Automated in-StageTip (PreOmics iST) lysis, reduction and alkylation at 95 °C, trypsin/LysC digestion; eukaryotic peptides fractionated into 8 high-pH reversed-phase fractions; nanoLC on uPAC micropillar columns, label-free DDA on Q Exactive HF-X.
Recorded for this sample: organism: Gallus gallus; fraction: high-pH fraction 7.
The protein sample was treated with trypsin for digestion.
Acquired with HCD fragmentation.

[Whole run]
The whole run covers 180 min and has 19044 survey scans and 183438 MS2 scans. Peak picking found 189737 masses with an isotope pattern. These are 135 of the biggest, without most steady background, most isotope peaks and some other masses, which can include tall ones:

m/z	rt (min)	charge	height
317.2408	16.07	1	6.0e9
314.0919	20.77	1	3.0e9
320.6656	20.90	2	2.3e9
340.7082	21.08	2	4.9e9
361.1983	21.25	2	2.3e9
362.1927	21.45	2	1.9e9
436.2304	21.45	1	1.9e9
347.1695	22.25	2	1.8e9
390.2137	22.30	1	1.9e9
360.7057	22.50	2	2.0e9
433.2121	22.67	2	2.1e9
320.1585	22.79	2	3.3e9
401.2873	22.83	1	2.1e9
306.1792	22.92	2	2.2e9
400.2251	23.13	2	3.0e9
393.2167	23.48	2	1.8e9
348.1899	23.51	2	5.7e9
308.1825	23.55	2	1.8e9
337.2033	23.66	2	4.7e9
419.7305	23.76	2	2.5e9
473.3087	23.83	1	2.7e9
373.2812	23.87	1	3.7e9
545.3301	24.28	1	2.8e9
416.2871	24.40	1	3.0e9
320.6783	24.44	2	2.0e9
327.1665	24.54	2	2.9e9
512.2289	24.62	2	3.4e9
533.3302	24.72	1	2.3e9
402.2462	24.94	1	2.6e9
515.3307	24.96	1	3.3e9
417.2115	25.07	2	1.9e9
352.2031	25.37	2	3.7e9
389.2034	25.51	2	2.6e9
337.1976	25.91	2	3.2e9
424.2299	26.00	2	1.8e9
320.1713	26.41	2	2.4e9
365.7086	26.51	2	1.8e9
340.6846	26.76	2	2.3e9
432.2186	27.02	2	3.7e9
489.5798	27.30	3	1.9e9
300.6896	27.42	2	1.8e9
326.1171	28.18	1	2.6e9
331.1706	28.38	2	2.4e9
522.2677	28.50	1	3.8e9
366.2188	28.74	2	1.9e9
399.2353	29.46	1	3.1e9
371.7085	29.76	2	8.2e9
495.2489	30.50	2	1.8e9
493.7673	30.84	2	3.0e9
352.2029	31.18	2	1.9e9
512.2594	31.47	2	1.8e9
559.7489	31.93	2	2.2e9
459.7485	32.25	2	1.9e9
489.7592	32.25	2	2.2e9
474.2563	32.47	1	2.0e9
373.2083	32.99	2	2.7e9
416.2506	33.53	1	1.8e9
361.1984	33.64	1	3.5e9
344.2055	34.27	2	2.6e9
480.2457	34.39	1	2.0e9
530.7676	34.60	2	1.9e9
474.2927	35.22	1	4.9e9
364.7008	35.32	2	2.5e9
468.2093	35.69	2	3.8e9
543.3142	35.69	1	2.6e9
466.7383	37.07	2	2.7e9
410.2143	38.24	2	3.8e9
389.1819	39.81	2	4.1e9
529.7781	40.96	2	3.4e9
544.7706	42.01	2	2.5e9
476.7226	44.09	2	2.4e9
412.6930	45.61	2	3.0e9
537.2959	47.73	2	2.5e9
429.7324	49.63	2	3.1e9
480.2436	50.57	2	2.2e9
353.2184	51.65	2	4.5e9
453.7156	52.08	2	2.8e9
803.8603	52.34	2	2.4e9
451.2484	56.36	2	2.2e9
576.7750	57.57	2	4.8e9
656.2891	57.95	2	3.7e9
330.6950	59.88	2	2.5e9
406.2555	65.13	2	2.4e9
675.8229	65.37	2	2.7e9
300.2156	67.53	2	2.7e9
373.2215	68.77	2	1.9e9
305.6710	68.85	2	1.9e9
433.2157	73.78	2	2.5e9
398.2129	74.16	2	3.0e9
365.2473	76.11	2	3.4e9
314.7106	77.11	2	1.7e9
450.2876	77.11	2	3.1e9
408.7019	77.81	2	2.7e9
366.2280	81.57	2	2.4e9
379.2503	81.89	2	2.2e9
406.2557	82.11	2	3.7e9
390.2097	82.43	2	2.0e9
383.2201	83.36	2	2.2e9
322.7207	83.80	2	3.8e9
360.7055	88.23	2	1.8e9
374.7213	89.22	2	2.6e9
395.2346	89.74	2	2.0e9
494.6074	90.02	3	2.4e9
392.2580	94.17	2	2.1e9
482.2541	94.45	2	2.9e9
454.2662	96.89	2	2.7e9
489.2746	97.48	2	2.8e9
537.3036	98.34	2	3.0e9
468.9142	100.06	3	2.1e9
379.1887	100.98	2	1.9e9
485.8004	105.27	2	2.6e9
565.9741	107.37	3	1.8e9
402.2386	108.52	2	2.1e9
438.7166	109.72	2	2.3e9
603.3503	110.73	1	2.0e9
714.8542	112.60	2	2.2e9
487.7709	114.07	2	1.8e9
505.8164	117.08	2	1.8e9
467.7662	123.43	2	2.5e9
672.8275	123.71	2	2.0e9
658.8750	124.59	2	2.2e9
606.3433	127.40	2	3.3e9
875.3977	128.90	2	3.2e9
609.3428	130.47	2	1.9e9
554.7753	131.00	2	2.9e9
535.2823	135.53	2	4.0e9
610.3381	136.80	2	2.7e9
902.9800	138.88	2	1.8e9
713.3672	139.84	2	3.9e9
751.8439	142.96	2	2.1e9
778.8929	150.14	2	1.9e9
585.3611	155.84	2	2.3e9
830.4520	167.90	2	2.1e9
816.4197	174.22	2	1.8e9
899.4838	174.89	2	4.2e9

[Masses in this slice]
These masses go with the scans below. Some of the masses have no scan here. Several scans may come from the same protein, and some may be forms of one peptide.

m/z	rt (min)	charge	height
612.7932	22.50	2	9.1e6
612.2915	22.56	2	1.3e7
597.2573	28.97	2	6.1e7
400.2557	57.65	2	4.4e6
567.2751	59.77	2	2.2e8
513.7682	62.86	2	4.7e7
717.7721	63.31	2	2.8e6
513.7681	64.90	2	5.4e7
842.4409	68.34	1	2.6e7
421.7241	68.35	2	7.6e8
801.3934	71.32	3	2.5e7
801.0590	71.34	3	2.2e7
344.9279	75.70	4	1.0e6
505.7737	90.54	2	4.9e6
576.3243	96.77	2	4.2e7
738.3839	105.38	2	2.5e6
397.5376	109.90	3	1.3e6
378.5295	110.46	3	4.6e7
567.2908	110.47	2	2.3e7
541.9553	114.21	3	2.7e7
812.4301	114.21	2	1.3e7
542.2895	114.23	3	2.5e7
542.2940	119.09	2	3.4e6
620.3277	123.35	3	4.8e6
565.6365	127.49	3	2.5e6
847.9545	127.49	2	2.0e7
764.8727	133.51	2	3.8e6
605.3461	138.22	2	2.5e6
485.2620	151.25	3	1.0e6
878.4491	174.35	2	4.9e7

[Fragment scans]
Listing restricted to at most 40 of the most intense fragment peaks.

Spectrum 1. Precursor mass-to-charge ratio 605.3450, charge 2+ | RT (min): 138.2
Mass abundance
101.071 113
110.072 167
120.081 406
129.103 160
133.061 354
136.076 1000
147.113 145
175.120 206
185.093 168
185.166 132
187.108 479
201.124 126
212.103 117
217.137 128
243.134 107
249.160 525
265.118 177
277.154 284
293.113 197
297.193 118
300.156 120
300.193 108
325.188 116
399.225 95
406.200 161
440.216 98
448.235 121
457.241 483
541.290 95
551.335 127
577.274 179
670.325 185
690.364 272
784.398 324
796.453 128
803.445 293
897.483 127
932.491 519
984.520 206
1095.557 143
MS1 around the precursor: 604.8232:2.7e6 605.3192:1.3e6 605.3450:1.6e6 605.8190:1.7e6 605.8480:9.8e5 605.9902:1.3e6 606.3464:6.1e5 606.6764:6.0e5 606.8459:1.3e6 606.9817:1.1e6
Ranking:
* IVGELLQPGGLN: medium
Source protein: Squalene monooxygenase (SQLE, A0A8V0XV04), if the peptide is right
Interpreted peaks:
y1 133.061
y5 457.241
b4 399.225
y5-NH3 440.216
a2 185.166
imm Q 101.071

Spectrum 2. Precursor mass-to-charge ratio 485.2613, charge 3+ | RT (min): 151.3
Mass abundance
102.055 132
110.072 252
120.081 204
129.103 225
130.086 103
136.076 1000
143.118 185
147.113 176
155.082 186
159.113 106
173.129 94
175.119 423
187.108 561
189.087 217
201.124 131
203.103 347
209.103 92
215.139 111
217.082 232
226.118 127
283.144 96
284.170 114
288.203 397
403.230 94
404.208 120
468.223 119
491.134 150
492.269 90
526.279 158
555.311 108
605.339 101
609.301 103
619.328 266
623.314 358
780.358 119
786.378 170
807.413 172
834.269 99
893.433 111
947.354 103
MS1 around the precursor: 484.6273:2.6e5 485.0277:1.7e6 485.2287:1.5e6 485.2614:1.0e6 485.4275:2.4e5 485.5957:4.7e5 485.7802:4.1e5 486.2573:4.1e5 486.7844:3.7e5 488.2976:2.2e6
Ranking:
* QELIALYGYDIR: high
Source protein: Protein CASC3 (CASC3, A0A8V0ZST0)
Interpreted peaks:
y1 175.119
y2 288.203
y3 403.230
y5 623.314
y6 786.378
b5 555.311
imm E 102.055
imm Y 136.076

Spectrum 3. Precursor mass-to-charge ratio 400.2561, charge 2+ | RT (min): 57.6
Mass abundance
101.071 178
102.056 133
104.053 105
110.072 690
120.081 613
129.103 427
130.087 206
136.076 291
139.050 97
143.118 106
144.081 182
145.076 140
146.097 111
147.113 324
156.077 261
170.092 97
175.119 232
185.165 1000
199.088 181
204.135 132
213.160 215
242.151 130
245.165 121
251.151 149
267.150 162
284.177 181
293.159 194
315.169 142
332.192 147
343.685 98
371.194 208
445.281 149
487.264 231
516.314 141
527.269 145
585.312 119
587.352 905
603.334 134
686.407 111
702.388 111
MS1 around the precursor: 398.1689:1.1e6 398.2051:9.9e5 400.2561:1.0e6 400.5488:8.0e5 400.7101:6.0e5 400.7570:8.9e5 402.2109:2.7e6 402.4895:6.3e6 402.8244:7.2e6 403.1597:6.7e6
Ranking:
* IVAALQGK: low
* LVAALQGK: low
Mass alone cannot separate the I and L versions.
Source protein: Filamin (Q90574)
Interpreted peaks for the first candidate:
y1 147.113
y2 204.135
y3 332.192
y4 445.281
y5 516.314
y6 587.352
b2 213.160
y1-H2O 129.103
y1-NH3 130.087
y3-NH3 315.169
a2 185.165
int VAA 242.151
imm Q 101.071

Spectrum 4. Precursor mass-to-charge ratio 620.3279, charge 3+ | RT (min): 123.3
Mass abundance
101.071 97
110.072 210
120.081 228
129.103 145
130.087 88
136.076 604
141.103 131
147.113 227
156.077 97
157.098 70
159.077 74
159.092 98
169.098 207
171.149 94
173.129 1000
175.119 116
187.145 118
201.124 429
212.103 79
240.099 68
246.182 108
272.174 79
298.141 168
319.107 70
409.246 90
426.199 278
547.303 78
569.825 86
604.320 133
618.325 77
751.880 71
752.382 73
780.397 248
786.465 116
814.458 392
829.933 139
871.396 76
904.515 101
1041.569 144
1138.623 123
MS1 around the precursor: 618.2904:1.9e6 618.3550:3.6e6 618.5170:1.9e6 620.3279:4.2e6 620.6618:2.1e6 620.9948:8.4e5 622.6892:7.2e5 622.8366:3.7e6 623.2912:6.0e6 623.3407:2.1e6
Ranking:
* SIVGGYGSPHGDLPIYVK: high
Source protein: Multiple PDZ domain protein (MPDZ, O75970, Homo sapiens)
Interpreted peaks:
y1 147.113
y2 246.182
y3 409.246
y8 904.515
y9 1041.569
y10 1138.623
y10++ 569.825
y14++ 751.880
y15++ 780.397
y16++ 829.933
b2 201.124
y1-H2O 129.103
y1-NH3 130.087
y11-H2O++ 604.320
a2 173.129
int VG 157.098
imm H 110.072
imm Y 136.076
y14++ 13C 752.382

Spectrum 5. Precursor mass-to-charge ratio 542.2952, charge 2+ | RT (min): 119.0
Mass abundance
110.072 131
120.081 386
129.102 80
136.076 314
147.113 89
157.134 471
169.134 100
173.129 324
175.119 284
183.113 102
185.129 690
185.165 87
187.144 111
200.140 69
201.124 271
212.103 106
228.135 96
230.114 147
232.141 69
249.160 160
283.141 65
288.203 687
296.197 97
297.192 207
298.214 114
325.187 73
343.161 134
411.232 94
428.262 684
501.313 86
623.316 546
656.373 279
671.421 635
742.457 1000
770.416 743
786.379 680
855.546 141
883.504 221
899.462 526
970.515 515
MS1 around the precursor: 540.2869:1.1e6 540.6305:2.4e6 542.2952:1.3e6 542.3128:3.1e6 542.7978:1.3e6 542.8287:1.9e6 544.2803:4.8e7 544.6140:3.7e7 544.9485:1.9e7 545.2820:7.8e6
Compared with scan 2, this peptide measures about 370.19 Da lighter. Shared peaks include scan 2's y1, y2, y5 and y6. Moved by the same mass: scan 2's b5 to 185.129 (b2 here).
Ranking:
* IALYGYDIR: high
Source protein: Protein CASC3 (CASC3, A0A8V0ZST0)
Interpreted peaks:
y1 175.119
y2 288.203
y5 623.316
y6 786.379
y7 899.462
b2 185.129
b3 298.214
a2 157.134
imm Y 136.076

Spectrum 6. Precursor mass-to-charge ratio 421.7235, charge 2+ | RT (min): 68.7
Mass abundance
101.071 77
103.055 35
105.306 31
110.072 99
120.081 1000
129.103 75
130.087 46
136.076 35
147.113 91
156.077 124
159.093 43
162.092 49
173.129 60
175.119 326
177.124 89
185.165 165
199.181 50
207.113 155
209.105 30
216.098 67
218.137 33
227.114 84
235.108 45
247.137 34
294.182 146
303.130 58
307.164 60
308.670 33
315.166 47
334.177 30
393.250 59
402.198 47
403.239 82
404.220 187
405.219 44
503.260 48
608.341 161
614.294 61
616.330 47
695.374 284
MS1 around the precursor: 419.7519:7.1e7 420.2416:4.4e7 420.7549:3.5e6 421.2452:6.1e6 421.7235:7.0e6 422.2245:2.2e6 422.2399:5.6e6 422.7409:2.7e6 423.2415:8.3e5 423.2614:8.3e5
Ranking:
* FSSQVFK: high
Source protein: Cytochrome b-c1 complex subunit 8 (UQCRQ, A0A8V0YKZ1)
Interpreted peaks:
y1 147.113
y2 294.182
y3 393.250
y5 608.341
y6 695.374
b2 235.108
y1-H2O 129.103
y1-NH3 130.087
a2 207.113
int SQ 216.098
int SSQ 303.130
int SQV 315.166
int SSQV 402.198
imm Q 101.071
imm F 120.081

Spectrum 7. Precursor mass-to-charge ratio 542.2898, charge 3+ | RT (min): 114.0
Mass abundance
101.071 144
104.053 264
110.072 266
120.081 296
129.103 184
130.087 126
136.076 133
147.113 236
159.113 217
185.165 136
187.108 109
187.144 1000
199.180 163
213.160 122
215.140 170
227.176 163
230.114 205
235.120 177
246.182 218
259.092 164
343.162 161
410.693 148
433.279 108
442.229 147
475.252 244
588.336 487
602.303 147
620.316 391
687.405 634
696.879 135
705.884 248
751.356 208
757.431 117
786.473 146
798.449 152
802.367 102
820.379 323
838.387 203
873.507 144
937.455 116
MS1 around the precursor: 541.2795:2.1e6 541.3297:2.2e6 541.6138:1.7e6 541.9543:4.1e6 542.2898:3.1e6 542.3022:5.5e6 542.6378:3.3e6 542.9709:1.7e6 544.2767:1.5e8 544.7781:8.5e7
Ranking:
* HPLTGGGMSVVLNDVK at M+1: high
Source protein: Squalene monooxygenase (SQLE, A0A8V0XV04)
Interpreted peaks:
y1 147.113
y2 246.182
y4 475.252
y5 588.336
y6 687.405
y7 786.473
y8 873.507
b2 235.120
b7 620.316
b8 751.356
b9 838.387
b10 937.455
y1-H2O 129.103
y1-NH3 130.087
b7-H2O 602.303
b9-H2O 820.379
b9-H2O++ 410.693
int SV-CO 159.113
int VL-CO 185.165
int SV 187.108
int LT-CO 187.144
int VL 213.160
int LT 215.140
int LND 343.162
int VLND 442.229
imm M 104.053
imm H 110.072

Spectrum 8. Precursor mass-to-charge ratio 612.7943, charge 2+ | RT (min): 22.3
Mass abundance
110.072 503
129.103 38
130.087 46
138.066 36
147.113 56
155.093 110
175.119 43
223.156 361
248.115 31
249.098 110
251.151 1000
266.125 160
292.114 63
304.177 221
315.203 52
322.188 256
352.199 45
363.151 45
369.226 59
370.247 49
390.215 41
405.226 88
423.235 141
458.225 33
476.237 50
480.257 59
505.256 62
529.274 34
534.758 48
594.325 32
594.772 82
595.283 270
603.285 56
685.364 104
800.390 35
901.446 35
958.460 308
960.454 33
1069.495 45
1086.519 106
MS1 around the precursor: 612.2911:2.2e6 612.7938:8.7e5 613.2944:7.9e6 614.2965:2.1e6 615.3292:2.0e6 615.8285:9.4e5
Ranking:
* HQGTDGTSAPPR at M+1: high
Source protein: Protein CASC3 (CASC3, A0A8V0ZST0)
Interpreted peaks:
y1 175.119
y3 369.226
y7 685.364
y8 800.390
y9 901.446
y10 958.460
y11 1086.519
b2 266.125
y3-NH3 352.199
y4-NH3 423.235
y11-NH3 1069.495
y11-H2O++ 534.758
b2-H2O 248.115
b2-NH3 249.098
parent-H2O++ 603.285
imm H 110.072

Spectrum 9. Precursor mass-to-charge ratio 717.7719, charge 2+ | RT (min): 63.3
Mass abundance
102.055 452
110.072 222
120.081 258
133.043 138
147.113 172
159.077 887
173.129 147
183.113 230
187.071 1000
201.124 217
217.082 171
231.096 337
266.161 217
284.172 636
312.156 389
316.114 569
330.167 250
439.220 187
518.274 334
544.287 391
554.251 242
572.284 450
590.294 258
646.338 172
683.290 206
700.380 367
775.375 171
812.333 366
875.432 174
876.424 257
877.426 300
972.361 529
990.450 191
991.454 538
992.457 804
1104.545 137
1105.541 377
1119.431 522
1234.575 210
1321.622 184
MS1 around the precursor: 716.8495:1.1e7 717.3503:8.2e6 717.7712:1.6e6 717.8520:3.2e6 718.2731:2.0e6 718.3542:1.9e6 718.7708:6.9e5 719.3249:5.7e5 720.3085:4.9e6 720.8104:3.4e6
Ranking:
* DAEFC(cam)EEDYEK: high
Source protein: Inositol hexakisphosphate and diphosphoinositol-pentakisphosphate kinase (PPIP5K1, A0A8V0X234)
Interpreted peaks:
y1 147.113
y3 439.220
y4 554.251
y5 683.290
y6 812.333
y7 972.361
y8 1119.431
b2 187.071
b3 316.114
a2 159.077
imm E 102.055
imm F 120.081
imm C(cam) 133.043

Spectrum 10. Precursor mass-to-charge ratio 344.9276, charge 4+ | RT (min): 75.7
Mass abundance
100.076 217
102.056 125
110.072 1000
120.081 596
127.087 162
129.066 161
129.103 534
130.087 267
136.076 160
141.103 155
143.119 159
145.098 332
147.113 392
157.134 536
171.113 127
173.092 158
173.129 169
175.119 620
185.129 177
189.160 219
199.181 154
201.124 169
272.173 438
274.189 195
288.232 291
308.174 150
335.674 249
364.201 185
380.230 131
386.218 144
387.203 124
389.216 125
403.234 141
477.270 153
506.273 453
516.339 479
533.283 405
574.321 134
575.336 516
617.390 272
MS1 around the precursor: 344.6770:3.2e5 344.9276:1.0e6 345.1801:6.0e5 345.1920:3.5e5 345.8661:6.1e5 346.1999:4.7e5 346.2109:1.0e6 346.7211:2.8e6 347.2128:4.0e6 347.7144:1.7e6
Ranking: no peptide assigned

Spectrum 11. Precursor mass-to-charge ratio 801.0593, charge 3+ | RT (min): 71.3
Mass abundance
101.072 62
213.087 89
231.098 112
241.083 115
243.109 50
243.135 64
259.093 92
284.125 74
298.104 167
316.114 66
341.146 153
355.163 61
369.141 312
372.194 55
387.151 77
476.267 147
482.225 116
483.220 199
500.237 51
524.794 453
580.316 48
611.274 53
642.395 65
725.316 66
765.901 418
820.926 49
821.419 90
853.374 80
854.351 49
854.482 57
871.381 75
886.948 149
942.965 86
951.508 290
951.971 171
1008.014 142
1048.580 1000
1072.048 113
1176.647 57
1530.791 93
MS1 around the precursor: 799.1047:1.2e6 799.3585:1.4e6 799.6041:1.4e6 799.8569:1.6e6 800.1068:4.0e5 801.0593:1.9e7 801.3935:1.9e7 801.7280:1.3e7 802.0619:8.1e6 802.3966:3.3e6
Ranking:
* EEGALENQPDAAQPPPDRPIEK: high
Source protein: Protein CASC3 (CASC3, A0A8V0ZST0)
Interpreted peaks:
y5 642.395
y7 854.482
y8++ 476.267
y9 1048.580
y9++ 524.794
y10 1176.647
y14 1530.791
y14++ 765.901
y16++ 886.948
y18++ 1008.014
y20++ 1072.048
b2 259.093
b3 316.114
b4 387.151
b5 500.237
b8 871.381
y10-NH3++ 580.316
y15-H2O++ 820.926
y15-NH3++ 821.419
y17-NH3++ 942.965
b2-H2O 241.083
b3-H2O 298.104
b4-H2O 369.141
b5-H2O 482.225
b6-H2O 611.274
b7-H2O 725.316
b8-H2O 853.374
b8-NH3 854.351
a2 231.098
int PD 213.087
int NQ 243.109
int LE 243.135
int PDA 284.125
int QPD 341.146
int PDAA 355.163
int PDAAQ 483.220
imm Q 101.072

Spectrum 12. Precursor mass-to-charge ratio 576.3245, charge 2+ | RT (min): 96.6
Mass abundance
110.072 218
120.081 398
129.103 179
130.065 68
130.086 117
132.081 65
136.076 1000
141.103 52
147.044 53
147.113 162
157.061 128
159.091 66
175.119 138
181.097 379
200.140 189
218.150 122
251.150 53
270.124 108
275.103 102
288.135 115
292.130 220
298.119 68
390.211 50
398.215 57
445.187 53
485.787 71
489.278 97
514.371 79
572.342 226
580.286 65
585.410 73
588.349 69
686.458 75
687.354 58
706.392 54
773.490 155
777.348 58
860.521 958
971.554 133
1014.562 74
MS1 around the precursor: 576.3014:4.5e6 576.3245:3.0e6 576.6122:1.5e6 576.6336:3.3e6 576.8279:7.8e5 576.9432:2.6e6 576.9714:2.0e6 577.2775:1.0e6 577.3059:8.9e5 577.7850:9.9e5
Ranking:
* YQSSTALLLR: high
Source protein: Histone H3-like centromeric protein A (CENPA, Q6XXM1)
Interpreted peaks:
y1 175.119
y4 514.371
y5 585.410
y6 686.458
y7 773.490
y8 860.521
b2 292.130
y9-NH3 971.554
y9-H2O++ 485.787
b2-NH3 275.103
imm Y 136.076

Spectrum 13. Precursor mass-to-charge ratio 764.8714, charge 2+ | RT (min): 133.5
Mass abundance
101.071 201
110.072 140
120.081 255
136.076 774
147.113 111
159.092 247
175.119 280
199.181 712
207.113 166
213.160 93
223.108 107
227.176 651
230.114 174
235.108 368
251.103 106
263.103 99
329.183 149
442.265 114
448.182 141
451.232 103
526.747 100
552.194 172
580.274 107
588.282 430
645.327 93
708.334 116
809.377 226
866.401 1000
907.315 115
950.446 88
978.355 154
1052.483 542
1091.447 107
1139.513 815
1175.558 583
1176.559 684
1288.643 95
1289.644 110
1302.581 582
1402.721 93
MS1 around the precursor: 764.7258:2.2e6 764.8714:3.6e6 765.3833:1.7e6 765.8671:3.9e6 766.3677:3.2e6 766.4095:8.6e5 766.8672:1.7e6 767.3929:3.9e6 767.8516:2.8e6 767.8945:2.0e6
Ranking:
* LLYSWGTQEFER: high
Source protein: Cytochrome b-c1 complex subunit 8 (UQCRQ, A0A8V0YKZ1)
Interpreted peaks:
y1 175.119
y3 451.232
y4 580.274
y5 708.334
y6 809.377
y7 866.401
y8 1052.483
y8++ 526.747
y9 1139.513
y10 1302.581
b2 227.176
a2 199.181
int YS-CO 223.108
int TQ 230.114
int YS 251.103
imm Q 101.071
imm F 120.081
imm Y 136.076
imm W 159.092

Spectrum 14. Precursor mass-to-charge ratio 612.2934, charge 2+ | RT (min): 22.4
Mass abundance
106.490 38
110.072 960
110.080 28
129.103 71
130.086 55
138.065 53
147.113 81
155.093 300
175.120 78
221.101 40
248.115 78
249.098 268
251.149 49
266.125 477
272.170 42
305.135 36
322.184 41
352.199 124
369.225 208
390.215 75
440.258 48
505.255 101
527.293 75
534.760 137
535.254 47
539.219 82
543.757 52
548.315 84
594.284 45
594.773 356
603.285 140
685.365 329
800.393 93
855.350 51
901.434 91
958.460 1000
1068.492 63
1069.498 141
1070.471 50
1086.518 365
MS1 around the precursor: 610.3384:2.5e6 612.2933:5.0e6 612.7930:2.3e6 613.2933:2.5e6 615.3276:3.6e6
Ranking:
* HQGTDGTSAPPR: high
Source protein: Protein CASC3 (CASC3, A0A8V0ZST0)
Interpreted peaks:
y1 175.120
y2 272.170
y3 369.225
y4 440.258
y5 527.293
y7 685.365
y8 800.393
y9 901.434
y10 958.460
y11 1086.518
y11++ 543.757
b2 266.125
b5 539.219
b9 855.350
y3-NH3 352.199
y11-H2O 1068.492
y11-NH3 1069.498
y11-H2O++ 534.760
y11-NH3++ 535.254
b2-H2O 248.115
b2-NH3 249.098
b3-H2O 305.135
parent-H2O++ 603.285
imm H 110.072

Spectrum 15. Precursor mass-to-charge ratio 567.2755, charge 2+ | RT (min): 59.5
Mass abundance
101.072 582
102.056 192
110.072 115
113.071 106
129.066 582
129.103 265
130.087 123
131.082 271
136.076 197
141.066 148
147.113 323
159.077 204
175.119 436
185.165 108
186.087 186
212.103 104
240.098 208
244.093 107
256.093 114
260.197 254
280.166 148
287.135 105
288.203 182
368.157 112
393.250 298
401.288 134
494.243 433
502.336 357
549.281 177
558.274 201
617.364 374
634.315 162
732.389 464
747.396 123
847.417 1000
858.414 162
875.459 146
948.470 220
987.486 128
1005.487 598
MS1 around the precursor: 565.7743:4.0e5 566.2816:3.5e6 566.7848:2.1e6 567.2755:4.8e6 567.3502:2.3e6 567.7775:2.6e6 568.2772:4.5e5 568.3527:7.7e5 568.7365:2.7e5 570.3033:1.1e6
Ranking:
* GAGTDDDTLIR: high
Source protein: Annexin A5 (ANXA5, P17153)
Interpreted peaks:
y1 175.119
y2 288.203
y3 401.288
y4 502.336
y5 617.364
y6 732.389
y7 847.417
y8 948.470
y9 1005.487
b2 129.066
b3 186.087
b4 287.135
y9-H2O 987.486
y9-H2O++ 494.243
a2 101.072
parent-H2O++ 558.274
int GT-CO 131.082
int GT-H2O 141.066
int GT 159.077

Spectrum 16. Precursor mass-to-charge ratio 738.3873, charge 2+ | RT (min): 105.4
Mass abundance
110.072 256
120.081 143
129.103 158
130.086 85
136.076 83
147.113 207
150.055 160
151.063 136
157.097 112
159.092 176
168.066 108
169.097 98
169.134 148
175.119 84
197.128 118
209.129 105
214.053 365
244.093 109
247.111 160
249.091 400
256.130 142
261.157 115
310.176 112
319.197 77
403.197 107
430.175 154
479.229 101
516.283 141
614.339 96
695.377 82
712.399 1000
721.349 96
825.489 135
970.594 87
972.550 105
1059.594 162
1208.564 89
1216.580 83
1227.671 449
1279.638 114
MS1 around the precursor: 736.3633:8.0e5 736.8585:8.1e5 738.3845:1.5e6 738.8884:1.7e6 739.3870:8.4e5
Ranking:
* TM(ox)PASFLPPSAVNK: fairly high
Source protein: Squalene monooxygenase (SQLE, A0A8V0XV04)
Interpreted peaks:
y1 147.113
y2 261.157
y7 712.399
y8 825.489
y9 972.550
y10 1059.594
y12 1227.671
y12++ 614.339
b2 249.091
y1-H2O 129.103
y1-NH3 130.086
y7-NH3 695.377
int PA 169.097
int PAS 256.130
int PASF 403.197
int PASFL 516.283
imm F 120.081

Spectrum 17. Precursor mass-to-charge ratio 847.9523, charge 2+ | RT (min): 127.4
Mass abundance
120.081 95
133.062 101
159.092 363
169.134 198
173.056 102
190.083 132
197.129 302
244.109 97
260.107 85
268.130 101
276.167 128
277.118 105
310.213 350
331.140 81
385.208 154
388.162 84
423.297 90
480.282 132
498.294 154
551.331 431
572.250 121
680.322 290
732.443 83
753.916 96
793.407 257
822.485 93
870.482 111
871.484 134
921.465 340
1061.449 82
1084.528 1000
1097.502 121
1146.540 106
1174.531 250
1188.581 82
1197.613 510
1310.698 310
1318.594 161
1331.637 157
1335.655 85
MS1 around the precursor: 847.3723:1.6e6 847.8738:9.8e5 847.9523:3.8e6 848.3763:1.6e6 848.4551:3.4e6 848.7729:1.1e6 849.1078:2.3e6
Ranking:
* TSPVLIYQISSTETR: high
Source protein: Squalene monooxygenase (SQLE, A0A8V0XV04)
Interpreted peaks:
y2 276.167
y6 680.322
y7 793.407
y8 921.465
y9 1084.528
y10 1197.613
y11 1310.698
y13++ 753.916
b4 385.208
b5 498.294
b3-H2O 268.130
b5-H2O 480.282
int PV-CO 169.134
int PV 197.129
int PVL 310.213
int PVLI 423.297

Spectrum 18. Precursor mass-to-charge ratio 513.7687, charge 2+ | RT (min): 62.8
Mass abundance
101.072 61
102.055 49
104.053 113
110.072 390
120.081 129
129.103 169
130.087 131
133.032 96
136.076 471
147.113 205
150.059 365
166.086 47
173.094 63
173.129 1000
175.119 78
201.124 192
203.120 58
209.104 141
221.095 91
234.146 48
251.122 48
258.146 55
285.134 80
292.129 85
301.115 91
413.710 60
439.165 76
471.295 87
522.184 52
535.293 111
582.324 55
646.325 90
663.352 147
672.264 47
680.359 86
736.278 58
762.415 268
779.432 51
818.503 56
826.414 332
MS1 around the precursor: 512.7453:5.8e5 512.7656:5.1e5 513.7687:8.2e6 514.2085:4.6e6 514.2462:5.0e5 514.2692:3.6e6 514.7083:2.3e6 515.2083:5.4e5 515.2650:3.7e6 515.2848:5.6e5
Ranking:
* SLYQM(ox)IQK: high
Source protein: Annexin A5 (ANXA5, P17153)
Interpreted peaks:
y1 147.113
y4 535.293
y5 663.352
y6 826.414
y6++ 413.710
b2 201.124
y1-H2O 129.103
y1-NH3 130.087
y2-NH3 258.146
y4-CH4SO 471.295
y5-NH3 646.325
y6-CH4SO 762.415
a2 173.129
int YQ 292.129
int YQM(ox) 439.165
imm Q 101.072
imm M 104.053
imm Y 136.076

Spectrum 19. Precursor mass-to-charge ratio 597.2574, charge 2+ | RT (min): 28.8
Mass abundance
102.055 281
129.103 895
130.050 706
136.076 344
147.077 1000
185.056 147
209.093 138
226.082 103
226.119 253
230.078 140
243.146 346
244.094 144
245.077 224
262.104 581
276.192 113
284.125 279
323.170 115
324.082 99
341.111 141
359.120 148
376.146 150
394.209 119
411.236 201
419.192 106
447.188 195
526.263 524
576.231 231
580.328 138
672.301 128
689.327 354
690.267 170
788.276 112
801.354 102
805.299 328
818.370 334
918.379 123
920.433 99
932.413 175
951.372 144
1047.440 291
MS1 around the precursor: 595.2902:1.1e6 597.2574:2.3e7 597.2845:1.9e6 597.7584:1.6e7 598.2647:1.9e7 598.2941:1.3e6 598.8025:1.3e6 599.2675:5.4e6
Ranking:
* KNPADYENDQ: high
Source protein: Cytochrome b-c1 complex subunit 8 (UQCRQ, A0A8V0YKZ1)
Interpreted peaks:
y1 147.077
y2 262.104
y3 376.146
y8 951.372
b2 243.146
b4 411.236
b5 526.263
b6 689.327
b7 818.370
b8 932.413
b9 1047.440
y1-NH3 130.050
y2-H2O 244.094
y2-NH3 245.077
y3-NH3 359.120
b2-NH3 226.119
b3-NH3 323.170
b4-NH3 394.209
b6-NH3 672.301
int ND 230.078
int PAD 284.125
int PADY 447.188
int PADYE 576.231
imm E 102.055
imm Y 136.076

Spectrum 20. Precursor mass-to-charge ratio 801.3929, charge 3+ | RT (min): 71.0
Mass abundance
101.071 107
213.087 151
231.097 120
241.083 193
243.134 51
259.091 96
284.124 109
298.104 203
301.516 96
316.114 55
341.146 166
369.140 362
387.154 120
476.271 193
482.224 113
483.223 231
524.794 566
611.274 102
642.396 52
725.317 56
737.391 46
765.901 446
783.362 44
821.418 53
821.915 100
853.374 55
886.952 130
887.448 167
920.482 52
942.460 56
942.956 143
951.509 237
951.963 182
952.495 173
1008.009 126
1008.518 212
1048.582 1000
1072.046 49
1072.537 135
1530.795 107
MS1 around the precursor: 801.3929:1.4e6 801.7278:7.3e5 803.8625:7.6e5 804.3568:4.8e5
Ranking:
* EEGALENQPDAAQPPPDRPIEK at M+1: fairly high
Source protein: Protein CASC3 (CASC3, A0A8V0ZST0)
Interpreted peaks:
y5 642.396
y8++ 476.271
y9 1048.582
y9++ 524.794
y14 1530.795
y14++ 765.901
y16++ 886.952
y18++ 1008.009
y20++ 1072.046
b2 259.091
b3 316.114
b4 387.154
y15-NH3++ 821.418
y17-H2O++ 942.460
y17-NH3++ 942.956
b2-H2O 241.083
b3-H2O 298.104
b4-H2O 369.140
b5-H2O 482.224
b6-H2O 611.274
b7-H2O 725.317
b8-H2O 853.374
a2 231.097
int PD 213.087
int LE 243.134
int PDA 284.124
int QPD 341.146
int PDAAQ 483.223
imm Q 101.071
y15-NH3++ 13C 821.915
y16++ 13C 887.448
y18++ 13C 1008.518

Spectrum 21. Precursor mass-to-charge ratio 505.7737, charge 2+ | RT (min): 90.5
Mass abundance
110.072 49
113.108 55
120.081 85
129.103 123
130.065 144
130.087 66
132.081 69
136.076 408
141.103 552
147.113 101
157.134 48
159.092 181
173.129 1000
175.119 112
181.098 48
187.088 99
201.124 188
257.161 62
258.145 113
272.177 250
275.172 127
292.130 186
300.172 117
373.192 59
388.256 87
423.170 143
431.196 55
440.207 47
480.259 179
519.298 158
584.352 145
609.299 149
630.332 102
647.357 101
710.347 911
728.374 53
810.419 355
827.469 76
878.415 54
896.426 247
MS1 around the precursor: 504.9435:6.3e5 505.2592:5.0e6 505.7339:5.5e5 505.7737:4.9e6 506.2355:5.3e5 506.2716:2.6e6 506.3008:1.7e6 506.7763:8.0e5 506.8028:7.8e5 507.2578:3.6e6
Compared with scan 18, the neutral mass is about 15.99 Da lighter. Recurring here: that scan's b2 and y1. Shifted by that mass: that scan's y4 to 519.298, y5 to 647.357, y6 to 810.419.
Ranking:
* SLYQMIQK: fairly high
Source protein: Annexin A5 (ANXA5, P17153)
Interpreted peaks:
y1 147.113
y2 275.172
y3 388.256
y4 519.298
y5 647.357
y6 810.419
b2 201.124
y1-H2O 129.103
y1-NH3 130.087
y2-H2O 257.161
y2-NH3 258.145
y5-NH3 630.332
a2 173.129
int QMI 373.192
int YQM 423.170
imm Y 136.076

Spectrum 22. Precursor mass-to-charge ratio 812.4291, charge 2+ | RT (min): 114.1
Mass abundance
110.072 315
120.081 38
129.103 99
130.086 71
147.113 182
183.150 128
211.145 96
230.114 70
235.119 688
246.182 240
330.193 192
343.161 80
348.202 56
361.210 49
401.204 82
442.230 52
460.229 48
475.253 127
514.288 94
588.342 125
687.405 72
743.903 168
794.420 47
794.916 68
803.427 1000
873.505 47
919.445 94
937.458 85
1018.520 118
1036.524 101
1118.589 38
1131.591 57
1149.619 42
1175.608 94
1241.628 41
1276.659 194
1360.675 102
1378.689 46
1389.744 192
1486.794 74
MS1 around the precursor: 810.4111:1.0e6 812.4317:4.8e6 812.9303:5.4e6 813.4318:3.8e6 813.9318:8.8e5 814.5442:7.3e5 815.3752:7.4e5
Ranking:
* HPLTGGGMSVVLNDVK: high
Source protein: Squalene monooxygenase (SQLE, A0A8V0XV04)
Interpreted peaks:
y1 147.113
y2 246.182
y3 361.210
y4 475.253
y5 588.342
y6 687.405
y8 873.505
y11 1118.589
y12 1175.608
y13 1276.659
y14 1389.744
y15 1486.794
y15++ 743.903
b2 235.119
b3 348.202
b10 937.458
b11 1036.524
b12 1149.619
b14 1378.689
y1-H2O 129.103
y1-NH3 130.086
b3-H2O 330.193
b10-H2O 919.445
b10-H2O++ 460.229
b11-H2O 1018.520
b12-H2O 1131.591
b14-H2O 1360.675
parent-H2O++ 803.427
int PL-CO 183.150
int PL 211.145
int LND 343.161
int VLND 442.230
imm H 110.072

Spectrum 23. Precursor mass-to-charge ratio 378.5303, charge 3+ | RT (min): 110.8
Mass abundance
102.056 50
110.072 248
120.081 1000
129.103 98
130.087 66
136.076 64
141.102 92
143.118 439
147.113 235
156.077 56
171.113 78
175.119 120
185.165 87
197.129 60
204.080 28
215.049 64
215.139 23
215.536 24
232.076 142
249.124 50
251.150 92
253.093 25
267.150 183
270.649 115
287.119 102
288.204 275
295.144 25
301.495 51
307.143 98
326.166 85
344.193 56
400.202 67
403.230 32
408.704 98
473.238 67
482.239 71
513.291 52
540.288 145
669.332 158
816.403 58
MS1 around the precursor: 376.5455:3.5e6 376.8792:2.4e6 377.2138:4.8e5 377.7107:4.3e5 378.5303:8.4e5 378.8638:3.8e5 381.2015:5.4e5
Ranking:
* GLFFEHDLR: high
Source protein: Protein CASC3 (CASC3, A0A8V0ZST0)
Interpreted peaks:
y1 175.119
y2 288.204
y3 403.230
y4 540.288
y4++ 270.649
y5 669.332
y6 816.403
y6++ 408.704
y7++ 482.239
b2 171.113
y5-H2O++ 326.166
y7-H2O++ 473.238
a2 143.118
int HD 253.093
int FF-CO 267.150
int FF 295.144
imm E 102.056
imm H 110.072
imm F 120.081

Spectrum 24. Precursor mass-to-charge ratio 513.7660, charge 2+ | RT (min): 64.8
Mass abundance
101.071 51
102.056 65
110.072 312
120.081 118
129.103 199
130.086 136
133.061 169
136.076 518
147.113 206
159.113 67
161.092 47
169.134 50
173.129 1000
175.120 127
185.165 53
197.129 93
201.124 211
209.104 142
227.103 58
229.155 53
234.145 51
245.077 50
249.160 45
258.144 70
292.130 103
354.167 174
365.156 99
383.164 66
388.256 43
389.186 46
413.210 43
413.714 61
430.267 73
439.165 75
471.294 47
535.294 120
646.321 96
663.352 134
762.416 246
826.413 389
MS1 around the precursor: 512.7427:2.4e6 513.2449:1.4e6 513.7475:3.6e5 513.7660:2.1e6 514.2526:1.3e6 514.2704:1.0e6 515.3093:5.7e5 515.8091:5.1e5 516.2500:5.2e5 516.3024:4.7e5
Same precursor as scan 18, but 2 min later. Shared peaks include that scan's b2, y1, y4, y5, y6 and y6++.
Ranking:
* SLYQM(ox)IQK: high
Source protein: Annexin A5 (ANXA5, P17153)
Interpreted peaks:
y1 147.113
y3 388.256
y4 535.294
y5 663.352
y6 826.413
y6++ 413.714
b2 201.124
y1-H2O 129.103
y1-NH3 130.086
y2-NH3 258.144
y4-CH4SO 471.294
y5-NH3 646.321
y6-CH4SO 762.416
a2 173.129
int YQ 292.130
int QM(ox)I 389.186
int YQM(ox) 439.165
imm Q 101.071
imm Y 136.076

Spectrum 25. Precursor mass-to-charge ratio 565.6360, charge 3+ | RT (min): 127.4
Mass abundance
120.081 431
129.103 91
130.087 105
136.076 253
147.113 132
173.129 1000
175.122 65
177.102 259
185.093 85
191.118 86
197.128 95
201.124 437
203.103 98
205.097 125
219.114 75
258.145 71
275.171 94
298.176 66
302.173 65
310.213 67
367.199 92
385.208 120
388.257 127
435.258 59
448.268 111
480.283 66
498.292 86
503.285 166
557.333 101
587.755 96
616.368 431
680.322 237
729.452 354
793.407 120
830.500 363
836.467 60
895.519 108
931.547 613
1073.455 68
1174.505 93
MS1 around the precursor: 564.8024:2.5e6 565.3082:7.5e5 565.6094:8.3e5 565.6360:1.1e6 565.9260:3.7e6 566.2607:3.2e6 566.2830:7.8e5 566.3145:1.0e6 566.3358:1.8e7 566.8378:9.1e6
The same neutral mass as scan 17, at another charge and at about the same time. Shared peaks include scan 17's b4, b5, y6 and y7.
Ranking:
* TSPVLIYQISSTETR: fairly high
Source protein: Squalene monooxygenase (SQLE, A0A8V0XV04)
Interpreted peaks:
y1 175.122
y6 680.322
y7 793.407
b4 385.208
b5 498.292
b4-H2O 367.199
b5-H2O 480.283
a3 258.145
imm Y 136.076

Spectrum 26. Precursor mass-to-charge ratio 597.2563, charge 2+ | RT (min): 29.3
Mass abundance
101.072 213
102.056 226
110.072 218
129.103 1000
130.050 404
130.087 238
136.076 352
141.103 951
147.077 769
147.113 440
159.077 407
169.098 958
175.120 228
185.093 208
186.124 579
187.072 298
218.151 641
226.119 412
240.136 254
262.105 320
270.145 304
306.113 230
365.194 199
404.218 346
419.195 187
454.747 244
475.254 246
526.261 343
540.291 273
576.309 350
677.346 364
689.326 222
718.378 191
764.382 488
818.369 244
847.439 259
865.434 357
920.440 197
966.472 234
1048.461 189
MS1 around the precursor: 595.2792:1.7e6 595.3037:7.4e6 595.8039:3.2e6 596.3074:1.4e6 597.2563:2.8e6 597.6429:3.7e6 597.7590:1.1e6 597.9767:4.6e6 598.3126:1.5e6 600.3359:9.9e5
Same precursor as scan 19. The peaks in common include that scan's b5, b6, b7, y1 and y2.
Ranking:
* KNPADYENDQ: high
Source protein: Cytochrome b-c1 complex subunit 8 (UQCRQ, A0A8V0YKZ1)
Interpreted peaks:
y1 147.077
y2 262.105
b5 526.261
b6 689.326
b7 818.369
y1-NH3 130.050
b2-NH3 226.119
imm Q 101.072
imm E 102.056
imm Y 136.076

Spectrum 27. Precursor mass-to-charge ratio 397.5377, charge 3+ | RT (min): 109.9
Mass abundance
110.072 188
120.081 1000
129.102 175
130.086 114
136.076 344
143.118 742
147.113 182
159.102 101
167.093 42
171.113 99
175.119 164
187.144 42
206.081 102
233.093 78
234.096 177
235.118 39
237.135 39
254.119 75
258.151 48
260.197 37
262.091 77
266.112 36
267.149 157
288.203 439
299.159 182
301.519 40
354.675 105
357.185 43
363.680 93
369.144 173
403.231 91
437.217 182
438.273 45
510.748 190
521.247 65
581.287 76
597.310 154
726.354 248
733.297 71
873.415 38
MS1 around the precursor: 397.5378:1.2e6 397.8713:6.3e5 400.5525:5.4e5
Relative to scan 23, this peptide measures about 57.02 Da heavier. Shared peaks include that scan's b2, y1, y2 and y3. Shifted by that mass, divided by the ion's charge: that scan's y4 to 597.310, y4++ to 299.159, y5 to 726.354, y6 to 873.415, y6++ to 437.217.
Ranking:
* GLFFEH(cam)DLR: medium
Source protein: Protein CASC3 (CASC3, A0A8V0ZST0), if the peptide is right
Interpreted peaks:
y1 175.119
y2 288.203
y3 403.231
y4 597.310
y4++ 299.159
y5 726.354
y5++ 363.680
y6 873.415
y6++ 437.217
y7++ 510.748
b2 171.113
y5-H2O++ 354.675
a2 143.118
imm H 110.072
imm F 120.081

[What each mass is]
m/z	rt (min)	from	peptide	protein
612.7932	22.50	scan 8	HQGTDGTSAPPR at M+1	CASC3
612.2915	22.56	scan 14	HQGTDGTSAPPR	CASC3
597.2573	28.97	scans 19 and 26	KNPADYENDQ	UQCRQ
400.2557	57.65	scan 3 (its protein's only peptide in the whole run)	IVAALQGK (I or L uncertain)	Filamin (Q90574) (rests on one peptide)
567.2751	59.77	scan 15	GAGTDDDTLIR	ANXA5
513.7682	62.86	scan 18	SLYQM(ox)IQK	ANXA5
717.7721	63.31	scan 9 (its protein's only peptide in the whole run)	DAEFC(cam)EEDYEK	PPIP5K1 (rests on one peptide)
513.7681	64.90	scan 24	SLYQM(ox)IQK	ANXA5
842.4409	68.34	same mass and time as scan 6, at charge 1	FSSQVFK	UQCRQ
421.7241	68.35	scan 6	FSSQVFK	UQCRQ
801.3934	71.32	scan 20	EEGALENQPDAAQPPPDRPIEK at M+1	CASC3
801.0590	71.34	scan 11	EEGALENQPDAAQPPPDRPIEK	CASC3
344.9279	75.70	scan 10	unknown	-
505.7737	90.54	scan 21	SLYQMIQK	ANXA5
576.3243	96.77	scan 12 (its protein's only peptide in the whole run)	YQSSTALLLR	CENPA (rests on one peptide)
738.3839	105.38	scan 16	TM(ox)PASFLPPSAVNK	SQLE
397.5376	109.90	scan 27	GLFFEH(cam)DLR (uncertain)	CASC3, if the peptide is right
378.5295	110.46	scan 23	GLFFEHDLR	CASC3
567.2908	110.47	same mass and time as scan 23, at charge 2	GLFFEHDLR	CASC3
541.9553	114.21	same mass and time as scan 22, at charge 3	HPLTGGGMSVVLNDVK	SQLE
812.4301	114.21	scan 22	HPLTGGGMSVVLNDVK	SQLE
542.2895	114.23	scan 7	HPLTGGGMSVVLNDVK at M+1	SQLE
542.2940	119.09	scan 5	IALYGYDIR	CASC3
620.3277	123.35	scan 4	SIVGGYGSPHGDLPIYVK	MPDZ
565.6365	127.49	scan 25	TSPVLIYQISSTETR	SQLE
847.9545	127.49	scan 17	TSPVLIYQISSTETR	SQLE
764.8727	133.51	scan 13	LLYSWGTQEFER	UQCRQ
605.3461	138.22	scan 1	IVGELLQPGGLN (uncertain)	SQLE, if the peptide is right
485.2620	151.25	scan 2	QELIALYGYDIR	CASC3
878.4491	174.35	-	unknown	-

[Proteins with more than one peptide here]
- Scans 2, 5, 8, 11, 14, 20 and 23: 5 peptides of Protein CASC3 (CASC3, A0A8V0ZST0). These scans cover residues 148-156, 196-207, 245-256 and 339-360 of its 655 residues. Scan 27 may belong here too.
- Scans 6, 13, 19 and 26: 3 peptides of Cytochrome b-c1 complex subunit 8 (UQCRQ, A0A8V0YKZ1). These scans cover residues 77-83, 93-104 and 108-117 of its 117 residues.
- Scans 7, 16, 17, 22 and 25: 3 peptides of Squalene monooxygenase (SQLE, A0A8V0XV04). These scans cover residues 324-338, 382-395 and 409-424 of its 569 residues. Scan 1 may belong here too.
- Scans 15, 18, 21 and 24: 2 peptides of Annexin A5 (ANXA5, P17153). These scans cover residues 261-271 and 295-302 of its 321 residues.